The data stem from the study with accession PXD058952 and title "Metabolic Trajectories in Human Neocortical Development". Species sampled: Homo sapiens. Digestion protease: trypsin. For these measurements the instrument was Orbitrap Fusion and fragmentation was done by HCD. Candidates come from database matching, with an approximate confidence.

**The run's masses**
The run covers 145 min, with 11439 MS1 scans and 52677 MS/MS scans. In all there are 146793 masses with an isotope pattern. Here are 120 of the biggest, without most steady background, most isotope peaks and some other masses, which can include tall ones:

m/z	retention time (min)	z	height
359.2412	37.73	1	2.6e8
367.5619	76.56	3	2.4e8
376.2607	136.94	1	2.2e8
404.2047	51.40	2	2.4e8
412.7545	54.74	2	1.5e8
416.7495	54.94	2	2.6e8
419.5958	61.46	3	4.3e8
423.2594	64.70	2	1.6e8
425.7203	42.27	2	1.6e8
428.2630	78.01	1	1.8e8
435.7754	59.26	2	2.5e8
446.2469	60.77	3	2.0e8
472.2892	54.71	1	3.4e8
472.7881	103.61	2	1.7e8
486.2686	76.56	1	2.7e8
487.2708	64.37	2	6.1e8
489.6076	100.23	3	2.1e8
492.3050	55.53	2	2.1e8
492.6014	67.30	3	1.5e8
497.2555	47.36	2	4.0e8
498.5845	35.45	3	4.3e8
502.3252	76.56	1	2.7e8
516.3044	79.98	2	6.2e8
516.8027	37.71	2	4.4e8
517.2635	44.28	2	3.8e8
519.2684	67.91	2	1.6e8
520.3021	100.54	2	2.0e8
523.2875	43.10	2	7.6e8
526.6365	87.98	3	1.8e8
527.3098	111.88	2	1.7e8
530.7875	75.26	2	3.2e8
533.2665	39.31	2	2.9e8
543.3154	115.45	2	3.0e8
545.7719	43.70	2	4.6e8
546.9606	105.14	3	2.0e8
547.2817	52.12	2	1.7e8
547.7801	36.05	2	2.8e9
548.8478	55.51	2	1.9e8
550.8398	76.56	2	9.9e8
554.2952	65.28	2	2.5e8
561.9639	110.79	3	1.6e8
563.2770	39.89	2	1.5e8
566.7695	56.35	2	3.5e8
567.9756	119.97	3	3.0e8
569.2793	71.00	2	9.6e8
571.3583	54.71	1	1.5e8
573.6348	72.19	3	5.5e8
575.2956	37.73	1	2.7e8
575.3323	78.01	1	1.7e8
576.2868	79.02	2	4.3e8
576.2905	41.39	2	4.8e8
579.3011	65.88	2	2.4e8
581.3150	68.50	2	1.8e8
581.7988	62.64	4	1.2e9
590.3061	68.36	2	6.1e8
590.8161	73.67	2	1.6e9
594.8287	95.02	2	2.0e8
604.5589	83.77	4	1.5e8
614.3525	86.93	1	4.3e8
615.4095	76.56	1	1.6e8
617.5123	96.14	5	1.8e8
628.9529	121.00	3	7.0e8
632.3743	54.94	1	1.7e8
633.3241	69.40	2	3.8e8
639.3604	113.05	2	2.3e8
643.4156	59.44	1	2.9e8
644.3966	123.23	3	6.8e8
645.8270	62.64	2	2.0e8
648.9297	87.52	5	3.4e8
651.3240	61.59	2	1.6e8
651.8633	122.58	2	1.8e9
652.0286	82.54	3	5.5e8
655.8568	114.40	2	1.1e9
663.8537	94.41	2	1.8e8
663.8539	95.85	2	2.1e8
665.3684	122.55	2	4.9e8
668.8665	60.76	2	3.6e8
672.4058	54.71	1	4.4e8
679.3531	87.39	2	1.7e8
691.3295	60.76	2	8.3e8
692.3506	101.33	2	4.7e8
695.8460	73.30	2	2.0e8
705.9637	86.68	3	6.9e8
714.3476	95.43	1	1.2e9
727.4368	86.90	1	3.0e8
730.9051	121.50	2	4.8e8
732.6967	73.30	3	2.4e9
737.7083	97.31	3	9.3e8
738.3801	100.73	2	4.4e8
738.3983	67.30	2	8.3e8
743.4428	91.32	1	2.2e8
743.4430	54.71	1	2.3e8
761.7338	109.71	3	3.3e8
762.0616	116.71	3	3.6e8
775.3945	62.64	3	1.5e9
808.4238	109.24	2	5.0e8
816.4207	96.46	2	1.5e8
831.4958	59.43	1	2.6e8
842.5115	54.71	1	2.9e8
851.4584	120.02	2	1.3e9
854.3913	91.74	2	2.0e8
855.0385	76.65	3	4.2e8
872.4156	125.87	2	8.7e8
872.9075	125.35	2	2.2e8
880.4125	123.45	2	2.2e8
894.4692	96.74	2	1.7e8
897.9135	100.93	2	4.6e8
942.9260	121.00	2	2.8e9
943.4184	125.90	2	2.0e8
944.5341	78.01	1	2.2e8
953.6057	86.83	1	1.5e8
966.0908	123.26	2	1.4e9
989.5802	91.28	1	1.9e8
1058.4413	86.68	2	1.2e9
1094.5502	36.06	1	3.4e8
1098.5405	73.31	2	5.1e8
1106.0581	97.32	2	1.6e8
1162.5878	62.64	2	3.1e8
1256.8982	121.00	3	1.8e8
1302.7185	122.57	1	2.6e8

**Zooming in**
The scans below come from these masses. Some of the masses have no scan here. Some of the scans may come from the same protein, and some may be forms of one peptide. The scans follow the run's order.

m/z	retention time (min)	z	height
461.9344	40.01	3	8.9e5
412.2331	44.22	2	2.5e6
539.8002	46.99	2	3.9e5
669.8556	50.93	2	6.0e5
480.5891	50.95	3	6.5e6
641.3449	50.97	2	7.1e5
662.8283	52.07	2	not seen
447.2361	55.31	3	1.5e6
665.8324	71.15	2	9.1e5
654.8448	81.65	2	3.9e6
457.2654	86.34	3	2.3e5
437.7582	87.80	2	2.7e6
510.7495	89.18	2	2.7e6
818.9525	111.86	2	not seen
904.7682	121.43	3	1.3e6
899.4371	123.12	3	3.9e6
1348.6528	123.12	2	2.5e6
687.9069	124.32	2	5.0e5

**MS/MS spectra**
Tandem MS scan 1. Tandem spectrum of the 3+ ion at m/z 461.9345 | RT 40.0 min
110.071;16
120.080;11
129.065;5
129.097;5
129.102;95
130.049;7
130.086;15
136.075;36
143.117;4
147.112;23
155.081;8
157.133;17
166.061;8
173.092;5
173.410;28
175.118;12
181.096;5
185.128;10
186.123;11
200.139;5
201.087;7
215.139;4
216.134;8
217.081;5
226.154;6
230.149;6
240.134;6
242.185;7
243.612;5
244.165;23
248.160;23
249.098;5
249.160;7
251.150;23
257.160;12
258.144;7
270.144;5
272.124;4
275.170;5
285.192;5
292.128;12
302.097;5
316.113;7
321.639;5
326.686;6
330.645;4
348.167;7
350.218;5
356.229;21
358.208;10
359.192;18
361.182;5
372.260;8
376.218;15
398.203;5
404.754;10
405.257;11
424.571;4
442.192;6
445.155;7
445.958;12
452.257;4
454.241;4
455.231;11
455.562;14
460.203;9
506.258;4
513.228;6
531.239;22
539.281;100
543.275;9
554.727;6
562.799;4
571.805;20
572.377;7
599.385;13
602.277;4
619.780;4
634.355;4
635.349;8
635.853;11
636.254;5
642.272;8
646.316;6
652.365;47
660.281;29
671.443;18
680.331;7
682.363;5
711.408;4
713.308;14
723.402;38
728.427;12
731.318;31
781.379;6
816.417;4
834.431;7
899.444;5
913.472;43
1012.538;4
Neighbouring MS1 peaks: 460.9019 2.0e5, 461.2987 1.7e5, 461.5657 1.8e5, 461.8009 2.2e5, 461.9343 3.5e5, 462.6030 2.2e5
Best candidate: LKN[Deamidated]GELENIKPK
ID confidence: 0.70
Protein: Platelet-activating factor acetylhydrolase IB subunit alpha2 (PAFAH1B2, P68402), if the peptide is right
Peak assignments: 129.102 (y1-H2O) | 147.112 (y1) | 244.165 (y2) | 571.805 (y10++) | 130.086 (y1-NH3) | 599.385 (y5) | 728.427 (y6) | 635.853 (y11++) | 543.275 (b5) | 372.260 (y3) | 242.185 (b2) | 226.154 (y2-H2O) | 899.444 (b8) | 711.408 (y6-NH3) | 562.799 (y10-H2O++)

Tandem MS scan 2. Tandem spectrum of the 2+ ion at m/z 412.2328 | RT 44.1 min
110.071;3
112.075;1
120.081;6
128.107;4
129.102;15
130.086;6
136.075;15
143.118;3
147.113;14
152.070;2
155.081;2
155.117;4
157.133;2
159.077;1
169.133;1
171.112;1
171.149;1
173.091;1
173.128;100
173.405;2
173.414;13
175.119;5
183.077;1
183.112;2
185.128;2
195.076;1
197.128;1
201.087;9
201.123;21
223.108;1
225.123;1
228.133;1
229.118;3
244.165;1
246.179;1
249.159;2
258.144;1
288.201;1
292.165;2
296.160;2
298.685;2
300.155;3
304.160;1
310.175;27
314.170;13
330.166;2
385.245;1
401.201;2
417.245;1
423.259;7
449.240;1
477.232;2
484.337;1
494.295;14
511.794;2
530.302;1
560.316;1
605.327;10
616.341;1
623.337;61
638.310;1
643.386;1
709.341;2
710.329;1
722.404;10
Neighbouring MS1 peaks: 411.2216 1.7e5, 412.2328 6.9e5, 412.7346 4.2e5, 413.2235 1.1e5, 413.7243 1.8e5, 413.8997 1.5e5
Best candidate: TVEALYK
ID confidence: 0.99
Protein: Solute carrier family 25 member 3 (SLC25A3, Q00325)
Peak assignments: 173.128 (a2) | 623.337 (y5) | 310.175 (y2) | 201.123 (b2) | 136.075 (immonium Y) | 129.102 (y1-H2O) | 494.295 (y4) | 147.113 (y1) | 314.170 (int(EAL)) | 722.404 (y6) | 605.327 (y5-H2O) | 201.087 (int(EA)) | 423.259 (y3) | 130.086 (y1-NH3) | 300.155 (int(VEA)) | 229.118 (int(VE)) | 296.160 (int(EAL-H2O)) | 157.133 (int(AL-CO)) | 292.165 (y2-H2O) | 477.232 (int(EALY)) | 185.128 (int(AL)) | 401.201 (b4) | 183.112 (b2-H2O) | 330.166 (b3) | 183.077 (int(EA-H2O)) | 173.091 (int(EA-CO))

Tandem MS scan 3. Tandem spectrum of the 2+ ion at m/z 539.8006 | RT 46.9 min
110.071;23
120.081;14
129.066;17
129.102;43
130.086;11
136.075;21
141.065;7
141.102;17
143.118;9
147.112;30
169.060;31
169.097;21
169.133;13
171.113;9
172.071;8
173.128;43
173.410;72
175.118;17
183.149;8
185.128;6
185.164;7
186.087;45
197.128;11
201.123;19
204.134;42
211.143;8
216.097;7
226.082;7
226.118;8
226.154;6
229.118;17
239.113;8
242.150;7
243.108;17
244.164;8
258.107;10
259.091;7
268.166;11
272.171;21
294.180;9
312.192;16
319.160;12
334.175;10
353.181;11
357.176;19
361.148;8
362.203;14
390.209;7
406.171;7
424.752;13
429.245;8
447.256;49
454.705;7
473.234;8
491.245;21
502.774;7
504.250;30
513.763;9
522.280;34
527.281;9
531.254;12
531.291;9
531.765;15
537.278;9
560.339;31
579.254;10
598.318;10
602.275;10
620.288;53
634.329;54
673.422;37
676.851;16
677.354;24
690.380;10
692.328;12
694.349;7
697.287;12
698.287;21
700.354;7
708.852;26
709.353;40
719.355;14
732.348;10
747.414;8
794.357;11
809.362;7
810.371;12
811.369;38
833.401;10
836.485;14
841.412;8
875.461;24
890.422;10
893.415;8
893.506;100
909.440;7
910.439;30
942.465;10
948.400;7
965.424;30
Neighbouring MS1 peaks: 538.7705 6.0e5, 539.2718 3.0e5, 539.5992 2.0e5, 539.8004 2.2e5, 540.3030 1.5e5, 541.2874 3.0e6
Best candidate: GQGYLIKDGK
ID confidence: 0.99
Protein: Large ribosomal subunit protein uL3 (RPL3, P39023)
Peak assignments: 893.506 (y8) | 447.256 (y4) | 186.087 (b2) | 129.102 (y1-H2O) | 204.134 (y2) | 673.422 (y6) | 169.060 (b2-NH3) | 560.339 (y5) | 147.112 (y1) | 875.461 (b8) | 136.075 (immonium Y) | 243.108 (b3) | 836.485 (y7) | 319.160 (y3) | 130.086 (y1-NH3) | 334.175 (int(GYL)) | 429.245 (y4-H2O) | 502.774 (y9-NH3++) | 406.171 (b4) | 226.082 (b3-NH3)

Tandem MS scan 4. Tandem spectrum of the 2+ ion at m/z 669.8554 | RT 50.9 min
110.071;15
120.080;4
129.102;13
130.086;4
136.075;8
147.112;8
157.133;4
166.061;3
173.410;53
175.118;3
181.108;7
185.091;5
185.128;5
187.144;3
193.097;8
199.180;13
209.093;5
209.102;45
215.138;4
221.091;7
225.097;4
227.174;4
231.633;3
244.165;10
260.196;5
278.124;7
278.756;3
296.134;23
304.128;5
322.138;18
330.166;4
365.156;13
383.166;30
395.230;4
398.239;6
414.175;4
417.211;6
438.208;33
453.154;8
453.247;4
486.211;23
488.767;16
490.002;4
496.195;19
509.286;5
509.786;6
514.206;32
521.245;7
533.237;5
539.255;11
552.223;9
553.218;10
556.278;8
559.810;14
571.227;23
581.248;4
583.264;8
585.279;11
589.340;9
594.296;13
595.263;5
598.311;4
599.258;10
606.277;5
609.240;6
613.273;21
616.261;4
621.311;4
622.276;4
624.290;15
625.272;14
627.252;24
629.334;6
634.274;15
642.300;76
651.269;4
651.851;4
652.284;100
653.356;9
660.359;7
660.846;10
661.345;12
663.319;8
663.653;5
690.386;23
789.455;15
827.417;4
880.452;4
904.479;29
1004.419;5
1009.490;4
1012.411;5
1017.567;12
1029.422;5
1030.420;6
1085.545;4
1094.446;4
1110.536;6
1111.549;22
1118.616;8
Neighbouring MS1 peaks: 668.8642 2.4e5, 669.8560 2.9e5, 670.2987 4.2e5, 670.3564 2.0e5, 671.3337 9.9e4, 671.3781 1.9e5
Best candidate: GYTLDVTTGQRK
ID confidence: 0.99
Protein: Heterogeneous nuclear ribonucleoprotein R (HNRNPR, O43390) (or a close relative)
Peak assignments: 904.479 (y8) | 690.386 (y6) | 322.138 (b3) | 789.455 (y7) | 559.810 (y10++) | 129.102 (y1-H2O) | 1017.567 (y9) | 661.345 (precursor-NH3++) | 660.846 (precursor-H2O++) | 589.340 (y5) | 1118.616 (y10) | 136.075 (immonium Y) | 147.112 (y1) | 193.097 (a2) | 221.091 (b2) | 417.211 (b4-H2O) | 509.786 (y9++ 13C) | 509.286 (y9++) | 304.128 (b3-H2O) | 395.230 (y7++) | 130.086 (y1-NH3)

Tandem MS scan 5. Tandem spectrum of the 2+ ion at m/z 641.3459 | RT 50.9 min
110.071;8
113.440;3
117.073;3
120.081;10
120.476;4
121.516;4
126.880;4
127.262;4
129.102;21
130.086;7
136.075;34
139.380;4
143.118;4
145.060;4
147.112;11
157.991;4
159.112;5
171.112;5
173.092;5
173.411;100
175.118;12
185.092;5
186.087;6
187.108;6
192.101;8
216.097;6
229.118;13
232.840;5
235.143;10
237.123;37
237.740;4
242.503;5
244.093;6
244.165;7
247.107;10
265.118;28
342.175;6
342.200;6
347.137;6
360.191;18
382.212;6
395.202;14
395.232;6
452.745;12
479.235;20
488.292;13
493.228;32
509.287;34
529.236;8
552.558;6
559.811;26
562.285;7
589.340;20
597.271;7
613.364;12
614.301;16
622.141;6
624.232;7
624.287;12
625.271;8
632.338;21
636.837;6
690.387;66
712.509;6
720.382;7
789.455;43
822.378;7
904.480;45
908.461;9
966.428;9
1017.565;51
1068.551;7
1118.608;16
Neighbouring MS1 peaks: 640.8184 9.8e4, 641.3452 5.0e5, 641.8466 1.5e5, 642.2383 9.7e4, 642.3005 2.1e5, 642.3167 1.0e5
Against scan 4, the neutral mass is about 57.02 Da lighter. Recurring here: that scan's y6, y7, y7++, y8, y9, y9++, y10 and y10++. Moved by the same mass: that scan's b3 to 265.118 (b2 here).
Best candidate: YTLDVTTGQRK
ID confidence: 0.99
Protein: Heterogeneous nuclear ribonucleoprotein R (HNRNPR, O43390) (or a close relative)
Peak assignments: 690.387 (y6) | 1017.565 (y9) | 904.480 (y8) | 789.455 (y7) | 237.123 (a2) | 136.075 (immonium Y) | 509.287 (y9++) | 493.228 (b4) | 265.118 (b2) | 559.811 (y10++) | 632.338 (precursor-H2O++) | 129.102 (y1-H2O) | 589.340 (y5) | 360.191 (b3-H2O) | 1118.608 (y10) | 488.292 (y4) | 229.118 (int(LD)) | 452.745 (y8++) | 147.112 (y1) | 247.107 (b2-H2O) | 130.086 (y1-NH3) | 395.232 (y7++) | 186.087 (int(GQ))

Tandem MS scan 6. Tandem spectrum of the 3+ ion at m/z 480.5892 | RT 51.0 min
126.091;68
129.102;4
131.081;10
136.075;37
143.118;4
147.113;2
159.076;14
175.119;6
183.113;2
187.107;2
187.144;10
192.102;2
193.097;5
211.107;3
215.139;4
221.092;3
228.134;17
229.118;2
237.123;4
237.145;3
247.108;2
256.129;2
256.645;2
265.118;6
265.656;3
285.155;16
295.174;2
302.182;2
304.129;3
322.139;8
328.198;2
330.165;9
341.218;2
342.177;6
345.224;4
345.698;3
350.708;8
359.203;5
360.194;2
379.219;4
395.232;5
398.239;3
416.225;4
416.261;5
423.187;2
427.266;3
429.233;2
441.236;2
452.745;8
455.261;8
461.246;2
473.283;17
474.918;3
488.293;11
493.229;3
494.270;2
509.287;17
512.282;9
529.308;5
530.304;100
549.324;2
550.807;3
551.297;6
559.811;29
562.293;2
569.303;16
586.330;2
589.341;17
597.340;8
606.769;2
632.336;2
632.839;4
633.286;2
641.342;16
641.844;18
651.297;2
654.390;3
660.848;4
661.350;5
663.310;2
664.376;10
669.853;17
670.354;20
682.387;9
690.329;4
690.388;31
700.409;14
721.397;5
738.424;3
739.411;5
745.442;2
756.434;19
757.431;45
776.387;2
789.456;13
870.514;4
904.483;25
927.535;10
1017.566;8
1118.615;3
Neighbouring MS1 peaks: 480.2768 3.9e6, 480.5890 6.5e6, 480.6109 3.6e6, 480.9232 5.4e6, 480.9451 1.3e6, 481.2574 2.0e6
Relative to scan 4, this peptide measures about 101.05 Da heavier. The two peak together, so the shorter may have broken off the longer in the ion source. Shared peaks include that scan's y6, y7, y7++, y8, y9, y9++, y10 and y10++. Shifted by that mass: scan 4's b2 to 322.139 (b3 here), b3 to 423.187 (b4 here).
Best candidate: TGYTLDVTTGQRK
ID confidence: 0.99
Protein: Heterogeneous nuclear ribonucleoprotein R (HNRNPR, O43390) (or a close relative)
Peak assignments: 136.075 (immonium Y) | 690.388 (y6) | 559.811 (y10++) | 904.483 (y8) | 670.354 (y12++ 13C) | 641.844 (y11++ 13C) | 669.853 (y12++) | 589.341 (y5) | 509.287 (y9++) | 641.342 (y11++) | 159.076 (b2) | 789.456 (y7) | 488.293 (y4) | 131.081 (a2) | 330.165 (int(TLD)) | 1017.566 (y9) | 452.745 (y8++) | 322.139 (b3) | 551.297 (y10-NH3++) | 395.232 (y7++) | 661.350 (y12-H2O++ 13C) | 129.102 (y1-H2O) | 632.839 (y11-H2O++ 13C) | 660.848 (y12-H2O++) | 304.129 (b3-H2O) | 345.698 (y6++) | 1118.615 (y10) | 493.229 (int(YTLD)) | 550.807 (y10-H2O++) | 632.336 (y11-H2O++) | 633.286 (b6-H2O) | 651.297 (b6) | 429.233 (int(TLDV)) | 147.113 (y1) | 423.187 (b4) | 295.174 (y5++)

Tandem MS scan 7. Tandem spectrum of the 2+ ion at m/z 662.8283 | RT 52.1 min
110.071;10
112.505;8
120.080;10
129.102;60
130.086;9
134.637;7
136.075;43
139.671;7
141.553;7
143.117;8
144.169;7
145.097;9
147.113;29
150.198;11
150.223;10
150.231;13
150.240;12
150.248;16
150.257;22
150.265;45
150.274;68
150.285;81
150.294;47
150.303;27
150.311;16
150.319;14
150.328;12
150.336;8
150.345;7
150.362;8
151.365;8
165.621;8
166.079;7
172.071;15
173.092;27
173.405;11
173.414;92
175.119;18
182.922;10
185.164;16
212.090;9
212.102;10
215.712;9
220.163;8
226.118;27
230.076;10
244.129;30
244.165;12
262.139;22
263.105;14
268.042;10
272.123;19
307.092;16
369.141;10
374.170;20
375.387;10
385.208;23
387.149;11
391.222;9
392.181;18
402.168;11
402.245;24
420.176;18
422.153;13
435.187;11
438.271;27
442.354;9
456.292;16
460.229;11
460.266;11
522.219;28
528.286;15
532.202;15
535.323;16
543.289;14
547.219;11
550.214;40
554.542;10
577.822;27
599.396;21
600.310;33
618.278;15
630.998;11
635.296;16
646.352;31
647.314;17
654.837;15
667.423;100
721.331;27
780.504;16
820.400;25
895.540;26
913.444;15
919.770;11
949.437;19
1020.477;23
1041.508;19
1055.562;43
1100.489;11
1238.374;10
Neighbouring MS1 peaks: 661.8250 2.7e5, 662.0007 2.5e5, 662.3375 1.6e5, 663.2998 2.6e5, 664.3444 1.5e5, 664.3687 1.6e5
Best candidate: no reliable match

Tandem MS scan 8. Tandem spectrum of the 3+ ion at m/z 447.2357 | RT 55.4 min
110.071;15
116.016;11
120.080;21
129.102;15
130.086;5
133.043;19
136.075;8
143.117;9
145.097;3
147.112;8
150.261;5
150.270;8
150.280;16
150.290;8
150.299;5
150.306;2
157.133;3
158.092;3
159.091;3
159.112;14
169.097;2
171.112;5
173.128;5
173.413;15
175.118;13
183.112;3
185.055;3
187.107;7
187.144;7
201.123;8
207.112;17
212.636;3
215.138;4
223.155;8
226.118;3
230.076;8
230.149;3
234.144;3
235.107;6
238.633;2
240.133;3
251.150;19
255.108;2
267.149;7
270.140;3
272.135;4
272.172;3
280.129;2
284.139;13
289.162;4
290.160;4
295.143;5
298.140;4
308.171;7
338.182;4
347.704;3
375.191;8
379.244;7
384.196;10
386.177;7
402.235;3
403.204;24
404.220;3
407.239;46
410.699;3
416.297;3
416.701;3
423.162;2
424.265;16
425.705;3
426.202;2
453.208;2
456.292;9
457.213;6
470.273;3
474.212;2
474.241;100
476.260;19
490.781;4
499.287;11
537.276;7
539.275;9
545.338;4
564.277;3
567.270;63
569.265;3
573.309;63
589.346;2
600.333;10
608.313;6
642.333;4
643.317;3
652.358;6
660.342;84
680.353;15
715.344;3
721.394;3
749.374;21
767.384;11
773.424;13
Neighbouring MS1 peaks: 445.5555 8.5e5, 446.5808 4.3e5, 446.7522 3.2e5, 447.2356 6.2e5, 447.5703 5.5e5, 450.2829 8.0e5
Best candidate: HIGVC[Carbamidomethyl]ISVANNR
ID confidence: 0.50
Not ruled out: HLGVC[Carbamidomethyl]ISVANNR (confidence 0.50)
Mass alone cannot separate the I and L versions.
Protein: Heterogeneous nuclear ribonucleoprotein R (HNRNPR, O43390) (or a close relative)
Peak assignments under the best match: 474.241 (y4) | 660.342 (y6) | 567.270 (b5) | 573.309 (y5) | 407.239 (b4) | 403.204 (y3) | 749.374 (b7-H2O) | 251.150 (b2) | 133.043 (immonium C(cam)) | 110.071 (immonium H) | 680.353 (b6) | 159.112 (int(SV-CO)) | 773.424 (y7) | 175.118 (y1) | 284.139 (b5++) | 767.384 (b7) | 384.196 (b7++) | 143.117 (int(IG-CO)) | 539.275 (a5) | 223.155 (a2) | 201.123 (int(IS)) | 375.191 (b7-H2O++) | 379.244 (a4) | 308.171 (b3) | 386.177 (y3-NH3) | 187.107 (int(SV)) | 652.358 (a6) | 457.213 (y4-NH3) | 171.112 (int(IG)) | 173.128 (int(IS-CO)) | 642.333 (y6-H2O) | 289.162 (y2) | 272.135 (y2-NH3) | 290.160 (b3-H2O) | 643.317 (y6-NH3) | 158.092 (y1-NH3) | 183.112 (int(IS-H2O)) | 169.097 (int(SV-H2O))

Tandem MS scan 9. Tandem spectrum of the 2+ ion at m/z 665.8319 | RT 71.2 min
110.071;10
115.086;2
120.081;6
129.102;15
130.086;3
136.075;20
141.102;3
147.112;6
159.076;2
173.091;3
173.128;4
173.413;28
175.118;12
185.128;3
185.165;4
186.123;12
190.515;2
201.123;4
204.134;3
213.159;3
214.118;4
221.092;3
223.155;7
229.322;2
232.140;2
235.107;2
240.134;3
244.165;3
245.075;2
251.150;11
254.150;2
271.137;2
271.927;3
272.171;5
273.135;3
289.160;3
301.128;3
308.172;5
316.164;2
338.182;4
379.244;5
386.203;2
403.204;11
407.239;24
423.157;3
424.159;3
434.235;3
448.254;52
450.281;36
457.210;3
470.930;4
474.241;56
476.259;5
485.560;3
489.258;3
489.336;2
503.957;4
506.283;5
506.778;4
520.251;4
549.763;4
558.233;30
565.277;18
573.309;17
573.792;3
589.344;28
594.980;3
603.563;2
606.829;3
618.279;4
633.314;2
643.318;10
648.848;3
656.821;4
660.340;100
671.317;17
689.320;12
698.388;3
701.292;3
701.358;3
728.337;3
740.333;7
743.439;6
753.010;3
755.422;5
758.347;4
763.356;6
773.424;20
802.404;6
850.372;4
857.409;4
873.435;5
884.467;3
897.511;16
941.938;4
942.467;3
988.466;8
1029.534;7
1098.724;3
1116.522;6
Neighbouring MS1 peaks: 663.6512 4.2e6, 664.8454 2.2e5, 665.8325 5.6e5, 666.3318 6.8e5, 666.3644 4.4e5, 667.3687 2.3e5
Best candidate: HIGVC[Trioxidation]ISVANNR
ID confidence: 0.45
Not ruled out: HLGVC[Trioxidation]ISVANNR (confidence 0.45)
Mass alone cannot separate the I and L versions.
Protein: Heterogeneous nuclear ribonucleoprotein R (HNRNPR, O43390) (or a close relative)
Peak assignments under the best match: 660.340 (y6) | 474.241 (y4) | 558.233 (b5) | 407.239 (b4) | 773.424 (y7) | 671.317 (b6) | 573.309 (y5) | 175.118 (y1) | 403.204 (y3) | 251.150 (b2) | 110.071 (immonium H) | 643.318 (y6-NH3) | 223.155 (a2) | 740.333 (b7-H2O) | 308.172 (b3) | 379.244 (a4) | 201.123 (int(IS)) | 173.128 (int(IS-CO)) | 758.347 (b7) | 857.409 (b8) | 656.821 (precursor-H2O++) | 289.160 (y2) | 457.210 (y4-NH3)

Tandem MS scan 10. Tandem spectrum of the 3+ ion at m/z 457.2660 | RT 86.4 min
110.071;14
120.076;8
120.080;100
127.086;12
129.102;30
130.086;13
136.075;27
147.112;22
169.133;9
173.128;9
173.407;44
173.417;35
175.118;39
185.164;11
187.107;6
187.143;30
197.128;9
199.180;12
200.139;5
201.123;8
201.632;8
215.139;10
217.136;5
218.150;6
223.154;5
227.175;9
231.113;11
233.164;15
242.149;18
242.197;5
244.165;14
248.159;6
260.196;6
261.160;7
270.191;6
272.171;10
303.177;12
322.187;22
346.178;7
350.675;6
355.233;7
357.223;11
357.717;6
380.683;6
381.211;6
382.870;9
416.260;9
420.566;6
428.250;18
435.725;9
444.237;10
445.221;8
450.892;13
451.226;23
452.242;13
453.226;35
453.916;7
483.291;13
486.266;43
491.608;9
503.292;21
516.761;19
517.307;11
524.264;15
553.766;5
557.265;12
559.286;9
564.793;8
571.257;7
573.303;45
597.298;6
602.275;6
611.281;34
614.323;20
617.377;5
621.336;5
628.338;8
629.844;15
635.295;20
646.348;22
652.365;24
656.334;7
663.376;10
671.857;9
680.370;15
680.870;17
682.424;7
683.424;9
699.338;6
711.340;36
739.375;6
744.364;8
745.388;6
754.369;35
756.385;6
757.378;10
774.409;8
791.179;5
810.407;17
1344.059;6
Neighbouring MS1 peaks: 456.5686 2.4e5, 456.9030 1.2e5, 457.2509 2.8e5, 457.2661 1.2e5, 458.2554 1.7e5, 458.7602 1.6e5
Best candidate: IQLQIQETLQR
ID confidence: 0.90
Protein: Nuclear pore complex protein Nup155 (NUP155, O75694)
Peak assignments: 175.118 (y1) | 646.348 (y5) | 242.149 (b2) | 483.291 (b4) | 303.177 (y2) | 517.307 (y4) | 757.378 (y6-NH3) | 416.260 (y3) | 774.409 (y6) | 628.338 (y5-H2O) | 355.233 (b3)

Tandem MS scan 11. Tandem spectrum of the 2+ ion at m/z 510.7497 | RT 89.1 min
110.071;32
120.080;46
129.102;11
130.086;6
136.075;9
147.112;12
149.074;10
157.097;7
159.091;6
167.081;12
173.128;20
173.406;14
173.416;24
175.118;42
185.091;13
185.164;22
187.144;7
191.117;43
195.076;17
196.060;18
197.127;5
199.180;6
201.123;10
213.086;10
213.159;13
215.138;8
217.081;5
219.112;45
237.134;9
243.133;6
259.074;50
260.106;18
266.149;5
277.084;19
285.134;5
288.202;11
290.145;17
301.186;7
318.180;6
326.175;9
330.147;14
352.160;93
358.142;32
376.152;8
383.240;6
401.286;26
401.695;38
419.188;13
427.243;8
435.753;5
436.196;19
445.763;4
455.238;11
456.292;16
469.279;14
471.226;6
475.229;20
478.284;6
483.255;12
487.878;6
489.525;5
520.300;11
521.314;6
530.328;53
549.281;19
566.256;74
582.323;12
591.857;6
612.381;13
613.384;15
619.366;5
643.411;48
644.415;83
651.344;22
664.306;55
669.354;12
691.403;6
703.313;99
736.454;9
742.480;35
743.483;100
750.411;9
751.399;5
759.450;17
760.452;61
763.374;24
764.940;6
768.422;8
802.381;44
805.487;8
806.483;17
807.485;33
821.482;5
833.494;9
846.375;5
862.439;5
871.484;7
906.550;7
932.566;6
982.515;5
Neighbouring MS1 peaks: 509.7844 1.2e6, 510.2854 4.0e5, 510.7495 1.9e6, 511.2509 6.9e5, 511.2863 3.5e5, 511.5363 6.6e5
Best candidate: AFVHFEDR
ID confidence: 0.99
Protein: Heterogeneous nuclear ribonucleoprotein R (HNRNPR, O43390)
Peak assignments: 703.313 (y5) | 352.160 (y5++) | 566.256 (y4) | 120.080 (immonium F) | 219.112 (b2) | 802.381 (y6) | 191.117 (a2) | 175.118 (y1) | 401.695 (y6++) | 110.071 (immonium H) | 475.229 (y7++) | 290.145 (y2) | 419.188 (y3) | 455.238 (b4) | 427.243 (a4) | 318.180 (b3) | 846.375 (b7)

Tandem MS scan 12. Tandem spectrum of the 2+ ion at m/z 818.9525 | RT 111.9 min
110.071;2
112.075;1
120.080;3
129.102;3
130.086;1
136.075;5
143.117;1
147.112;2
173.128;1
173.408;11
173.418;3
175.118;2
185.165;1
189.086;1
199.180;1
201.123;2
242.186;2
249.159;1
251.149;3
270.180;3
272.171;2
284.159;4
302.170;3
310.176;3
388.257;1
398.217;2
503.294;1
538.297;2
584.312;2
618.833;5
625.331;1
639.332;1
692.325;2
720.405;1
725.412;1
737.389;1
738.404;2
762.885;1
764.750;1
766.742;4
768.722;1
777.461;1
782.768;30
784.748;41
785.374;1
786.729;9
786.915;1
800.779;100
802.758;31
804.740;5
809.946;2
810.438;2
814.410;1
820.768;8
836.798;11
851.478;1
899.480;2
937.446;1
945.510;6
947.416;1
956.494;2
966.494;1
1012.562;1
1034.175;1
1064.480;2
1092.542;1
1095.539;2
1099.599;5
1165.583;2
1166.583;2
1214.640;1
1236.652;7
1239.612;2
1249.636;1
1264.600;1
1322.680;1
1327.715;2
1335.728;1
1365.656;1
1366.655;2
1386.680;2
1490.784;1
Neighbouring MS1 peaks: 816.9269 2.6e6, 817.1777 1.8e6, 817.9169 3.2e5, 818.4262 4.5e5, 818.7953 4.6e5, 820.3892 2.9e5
Best candidate: STLVHSLFLTDLYK
ID confidence: 0.99
Protein: Septin-5 (SEPTIN5, Q99719)
Peak assignments: 1236.652 (y10) | 136.075 (immonium Y) | 618.833 (y10++) | 1099.599 (b10) | 284.159 (b3-H2O) | 302.170 (b3) | 120.080 (immonium F) | 310.176 (y2) | 129.102 (y1-H2O) | 810.438 (precursor-NH3++) | 147.112 (y1) | 538.297 (b5) | 899.480 (y7) | 110.071 (immonium H) | 1327.715 (b12) | 809.946 (precursor-H2O++) | 738.404 (b7) | 1214.640 (b11) | 639.332 (y5) | 1335.728 (y11) | 189.086 (b2) | 625.331 (b6) | 1490.784 (b13) | 1012.562 (y8) | 720.405 (b7-H2O) | 130.086 (y1-NH3)

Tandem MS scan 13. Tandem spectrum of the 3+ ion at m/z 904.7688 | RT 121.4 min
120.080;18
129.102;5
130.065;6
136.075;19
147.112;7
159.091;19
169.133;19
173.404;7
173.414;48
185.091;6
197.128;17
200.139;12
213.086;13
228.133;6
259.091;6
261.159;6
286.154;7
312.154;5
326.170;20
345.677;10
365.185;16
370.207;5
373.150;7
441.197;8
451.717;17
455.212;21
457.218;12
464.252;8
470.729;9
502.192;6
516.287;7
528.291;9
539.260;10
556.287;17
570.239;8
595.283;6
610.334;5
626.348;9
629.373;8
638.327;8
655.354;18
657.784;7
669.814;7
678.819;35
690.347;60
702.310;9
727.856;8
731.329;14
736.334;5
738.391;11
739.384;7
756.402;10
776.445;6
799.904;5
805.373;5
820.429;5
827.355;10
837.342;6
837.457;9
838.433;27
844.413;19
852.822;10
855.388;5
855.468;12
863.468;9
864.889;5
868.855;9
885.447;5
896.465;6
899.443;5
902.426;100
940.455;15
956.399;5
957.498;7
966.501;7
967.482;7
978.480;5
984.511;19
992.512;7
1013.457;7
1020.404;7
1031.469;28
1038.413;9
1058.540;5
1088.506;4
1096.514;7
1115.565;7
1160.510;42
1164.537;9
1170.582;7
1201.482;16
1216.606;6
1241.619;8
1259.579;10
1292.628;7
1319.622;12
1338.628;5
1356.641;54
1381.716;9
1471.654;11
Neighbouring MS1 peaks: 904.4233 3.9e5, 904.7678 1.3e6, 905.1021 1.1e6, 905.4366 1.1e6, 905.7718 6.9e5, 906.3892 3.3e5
Best candidate: VWGNVVTVEWADPVEEPDPEVM[Oxidation]AK
ID confidence: 0.99
Protein: Heterogeneous nuclear ribonucleoprotein R (HNRNPR, O43390)
Peak assignments: 902.426 (y8) | 690.347 (y6) | 1356.641 (precursor++) | 1160.510 (y10) | 678.819 (y12++) | 1031.469 (y9) | 838.433 (y8-CH4SO) | 455.212 (int(PVEE)) | 326.170 (int(PVE)) | 984.511 (b9) | 169.133 (int(PV-CO)) | 159.091 (immonium W) | 655.354 (b6) | 556.287 (b5) | 197.128 (int(PV)) | 451.717 (y8++) | 365.185 (y3) | 213.086 (int(DP)) | 855.468 (b8) | 200.139 (y2-H2O) | 457.218 (b4) | 1471.654 (y13) | 738.391 (b7-H2O) | 345.677 (y6++) | 1259.579 (y11) | 756.402 (b7) | 539.260 (b5-NH3) | 528.291 (a5) | 837.457 (b8-H2O) | 626.348 (y6-CH4SO) | 1241.619 (b11) | 441.197 (int(DPVE)) | 464.252 (y4) | 638.327 (b6-NH3) | 1013.457 (y9-H2O) | 286.154 (b2) | 1096.514 (y10-CH4SO) | 967.482 (b9-NH3) | 1170.582 (b10) | 373.150 (int(WAD)) | 147.112 (y1) | 669.814 (y12-H2O++) | 966.501 (b9-H2O) | 1292.628 (y12-CH4SO) | 259.091 (int(EE)) | 502.192 (int(EWAD)) | 185.091 (int(DP-CO)) | 736.334 (y13++) | 312.154 (int(DPV)) | 864.889 (y15++) | 129.102 (y1-H2O) | 805.373 (y7) | 370.207 (int(GNVV))

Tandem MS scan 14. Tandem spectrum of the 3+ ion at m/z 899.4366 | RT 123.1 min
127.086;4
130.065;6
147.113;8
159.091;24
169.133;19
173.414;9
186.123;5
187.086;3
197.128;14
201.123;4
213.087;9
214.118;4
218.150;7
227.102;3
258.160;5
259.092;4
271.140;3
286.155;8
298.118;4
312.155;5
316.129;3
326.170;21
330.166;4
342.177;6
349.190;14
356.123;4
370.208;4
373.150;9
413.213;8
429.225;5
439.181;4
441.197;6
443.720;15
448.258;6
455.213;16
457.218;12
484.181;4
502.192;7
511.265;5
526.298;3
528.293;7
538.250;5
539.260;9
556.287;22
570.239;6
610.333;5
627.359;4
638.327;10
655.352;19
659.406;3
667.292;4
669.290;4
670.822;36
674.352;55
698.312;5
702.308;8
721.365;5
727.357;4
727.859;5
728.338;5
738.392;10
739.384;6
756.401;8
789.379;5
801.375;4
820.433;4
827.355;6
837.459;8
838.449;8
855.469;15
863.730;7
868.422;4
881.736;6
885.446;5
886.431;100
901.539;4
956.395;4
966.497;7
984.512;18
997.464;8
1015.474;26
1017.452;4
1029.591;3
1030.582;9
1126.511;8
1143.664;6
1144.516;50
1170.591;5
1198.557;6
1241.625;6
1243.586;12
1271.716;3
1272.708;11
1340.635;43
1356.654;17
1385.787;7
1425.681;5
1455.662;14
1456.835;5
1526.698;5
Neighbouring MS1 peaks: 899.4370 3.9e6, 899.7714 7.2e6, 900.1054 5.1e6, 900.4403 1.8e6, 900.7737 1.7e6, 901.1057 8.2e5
Against scan 13, the neutral mass is about 16.00 Da lighter. Recurring here: scan 13's b5, b6, b7, b8, b9, b10, b11 and y1. Moved by the same mass: that scan's y3 to 349.190, y4 to 448.258, y6 to 674.352, y7 to 789.379, y8 to 886.431.
Best candidate: VWGNVVTVEWADPVEEPDPEVMAK
ID confidence: 0.99
Protein: Heterogeneous nuclear ribonucleoprotein R (HNRNPR, O43390)
Peak assignments: 886.431 (y8) | 674.352 (y6) | 1144.516 (y10) | 1340.635 (y12) | 670.822 (y12++) | 1015.474 (y9) | 159.091 (immonium W) | 556.287 (b5) | 326.170 (int(PVE)) | 655.352 (b6) | 169.133 (int(PV-CO)) | 984.512 (b9) | 1356.654 (b12) | 455.213 (int(PVEE)) | 443.720 (y8++) | 855.469 (b8) | 197.128 (int(PV)) | 1455.662 (y13) | 349.190 (y3) | 457.218 (b4) | 1243.586 (y11) | 638.327 (b6-NH3) | 738.392 (b7-H2O) | 213.087 (int(DP)) | 373.150 (int(WAD)) | 539.260 (b5-NH3) | 837.459 (b8-H2O) | 997.464 (y9-H2O) | 147.113 (y1) | 756.401 (b7) | 838.449 (b8-NH3) | 286.155 (b2) | 1126.511 (y10-H2O) | 528.293 (a5) | 218.150 (y2) | 502.192 (int(EWAD)) | 966.497 (b9-H2O) | 448.258 (y4) | 441.197 (int(DPVE)) | 1241.625 (b11) | 1526.698 (y14) | 1170.591 (b10) | 728.338 (y13++) | 312.155 (int(DPV)) | 429.225 (a4) | 538.250 (int(PDPEV)) | 789.379 (y7) | 186.123 (int(NV-CO)) | 258.160 (a2) | 439.181 (int(EPDP)) | 259.092 (int(EE)) | 667.292 (int(PVEEPD)) | 370.208 (int(GNVV)) | 627.359 (a6) | 868.422 (y8-H2O) | 214.118 (int(NV)) | 669.290 (int(PDPEVM)) | 298.118 (int(EW-H2O)) | 330.166 (int(TVE)) | 201.123 (y2-NH3) | 271.140 (int(GNV)) | 227.102 (int(EP)) | 316.129 (int(EW))

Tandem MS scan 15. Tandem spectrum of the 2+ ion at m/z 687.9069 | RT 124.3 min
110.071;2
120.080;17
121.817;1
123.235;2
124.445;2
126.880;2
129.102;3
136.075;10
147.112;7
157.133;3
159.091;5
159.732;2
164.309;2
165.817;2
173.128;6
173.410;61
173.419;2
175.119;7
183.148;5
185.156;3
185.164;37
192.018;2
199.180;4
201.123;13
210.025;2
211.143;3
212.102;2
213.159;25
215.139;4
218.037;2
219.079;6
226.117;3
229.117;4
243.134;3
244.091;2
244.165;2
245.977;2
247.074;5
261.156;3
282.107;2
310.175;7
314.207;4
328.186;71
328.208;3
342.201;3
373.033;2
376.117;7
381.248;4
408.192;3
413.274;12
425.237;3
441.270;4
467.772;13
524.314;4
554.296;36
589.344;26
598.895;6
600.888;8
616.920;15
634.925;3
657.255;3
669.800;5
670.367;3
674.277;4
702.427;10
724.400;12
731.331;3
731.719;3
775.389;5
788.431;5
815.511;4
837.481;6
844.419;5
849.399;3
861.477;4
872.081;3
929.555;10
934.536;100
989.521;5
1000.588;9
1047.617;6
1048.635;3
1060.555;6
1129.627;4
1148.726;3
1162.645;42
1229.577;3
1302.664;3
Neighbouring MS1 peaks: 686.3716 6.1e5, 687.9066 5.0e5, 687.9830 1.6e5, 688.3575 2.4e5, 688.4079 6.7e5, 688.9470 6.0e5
Best candidate: LVDLPLGLPFYK
ID confidence: 0.99
Protein: E3 ubiquitin-protein ligase TRIP12 (TRIP12, Q14669)
Peak assignments: 934.536 (y8) | 328.186 (b3) | 1162.645 (y10) | 185.164 (a2) | 554.296 (y4) | 213.159 (b2) | 120.080 (immonium F) | 467.772 (y8++) | 201.123 (int(DL-CO)) | 724.400 (y6) | 413.274 (a4) | 136.075 (immonium Y) | 147.112 (y1) | 310.175 (y2) | 1047.617 (y9) | 837.481 (y7) | 183.148 (int(LP-CO)) | 441.270 (b4) | 381.248 (int(LPLG)) | 229.117 (int(DL)) | 524.314 (y9++) | 408.192 (int(PFY)) | 211.143 (int(LP)) | 129.102 (y1-H2O) | 425.237 (int(VDLP))

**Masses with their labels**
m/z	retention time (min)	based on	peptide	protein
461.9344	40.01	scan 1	LKN[Deamidated]GELENIKPK (uncertain)	PAFAH1B2, if the peptide is right
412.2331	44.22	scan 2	TVEALYK	SLC25A3
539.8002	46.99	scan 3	GQGYLIKDGK	RPL3
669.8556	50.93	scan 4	GYTLDVTTGQRK	HNRNPR (or a close relative)
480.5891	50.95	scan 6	TGYTLDVTTGQRK	HNRNPR (or a close relative)
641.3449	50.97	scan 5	YTLDVTTGQRK	HNRNPR (or a close relative)
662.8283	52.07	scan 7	unassigned	-
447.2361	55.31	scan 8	HIGVC[Carbamidomethyl]ISVANNR (I or L uncertain)	HNRNPR (or a close relative)
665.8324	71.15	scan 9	HIGVC[Trioxidation]ISVANNR (I or L uncertain)	HNRNPR (or a close relative)
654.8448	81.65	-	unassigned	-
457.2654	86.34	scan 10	IQLQIQETLQR	NUP155
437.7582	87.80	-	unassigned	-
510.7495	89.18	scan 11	AFVHFEDR	HNRNPR
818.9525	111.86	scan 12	STLVHSLFLTDLYK	SEPTIN5
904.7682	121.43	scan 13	VWGNVVTVEWADPVEEPDPEVM[Oxidation]AK	HNRNPR
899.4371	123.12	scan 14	VWGNVVTVEWADPVEEPDPEVMAK	HNRNPR
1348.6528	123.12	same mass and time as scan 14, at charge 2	VWGNVVTVEWADPVEEPDPEVMAK	HNRNPR
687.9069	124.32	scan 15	LVDLPLGLPFYK	TRIP12

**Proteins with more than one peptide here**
- Scans 4, 5, 6, 8, 9, 11, 13 and 14: 6 peptides of Heterogeneous nuclear ribonucleoprotein R (HNRNPR, O43390). These scans cover residues 134-146, 236-247, 316-339 and 377-384 of its 633 residues. 4 of the peptides could also come from a close relative.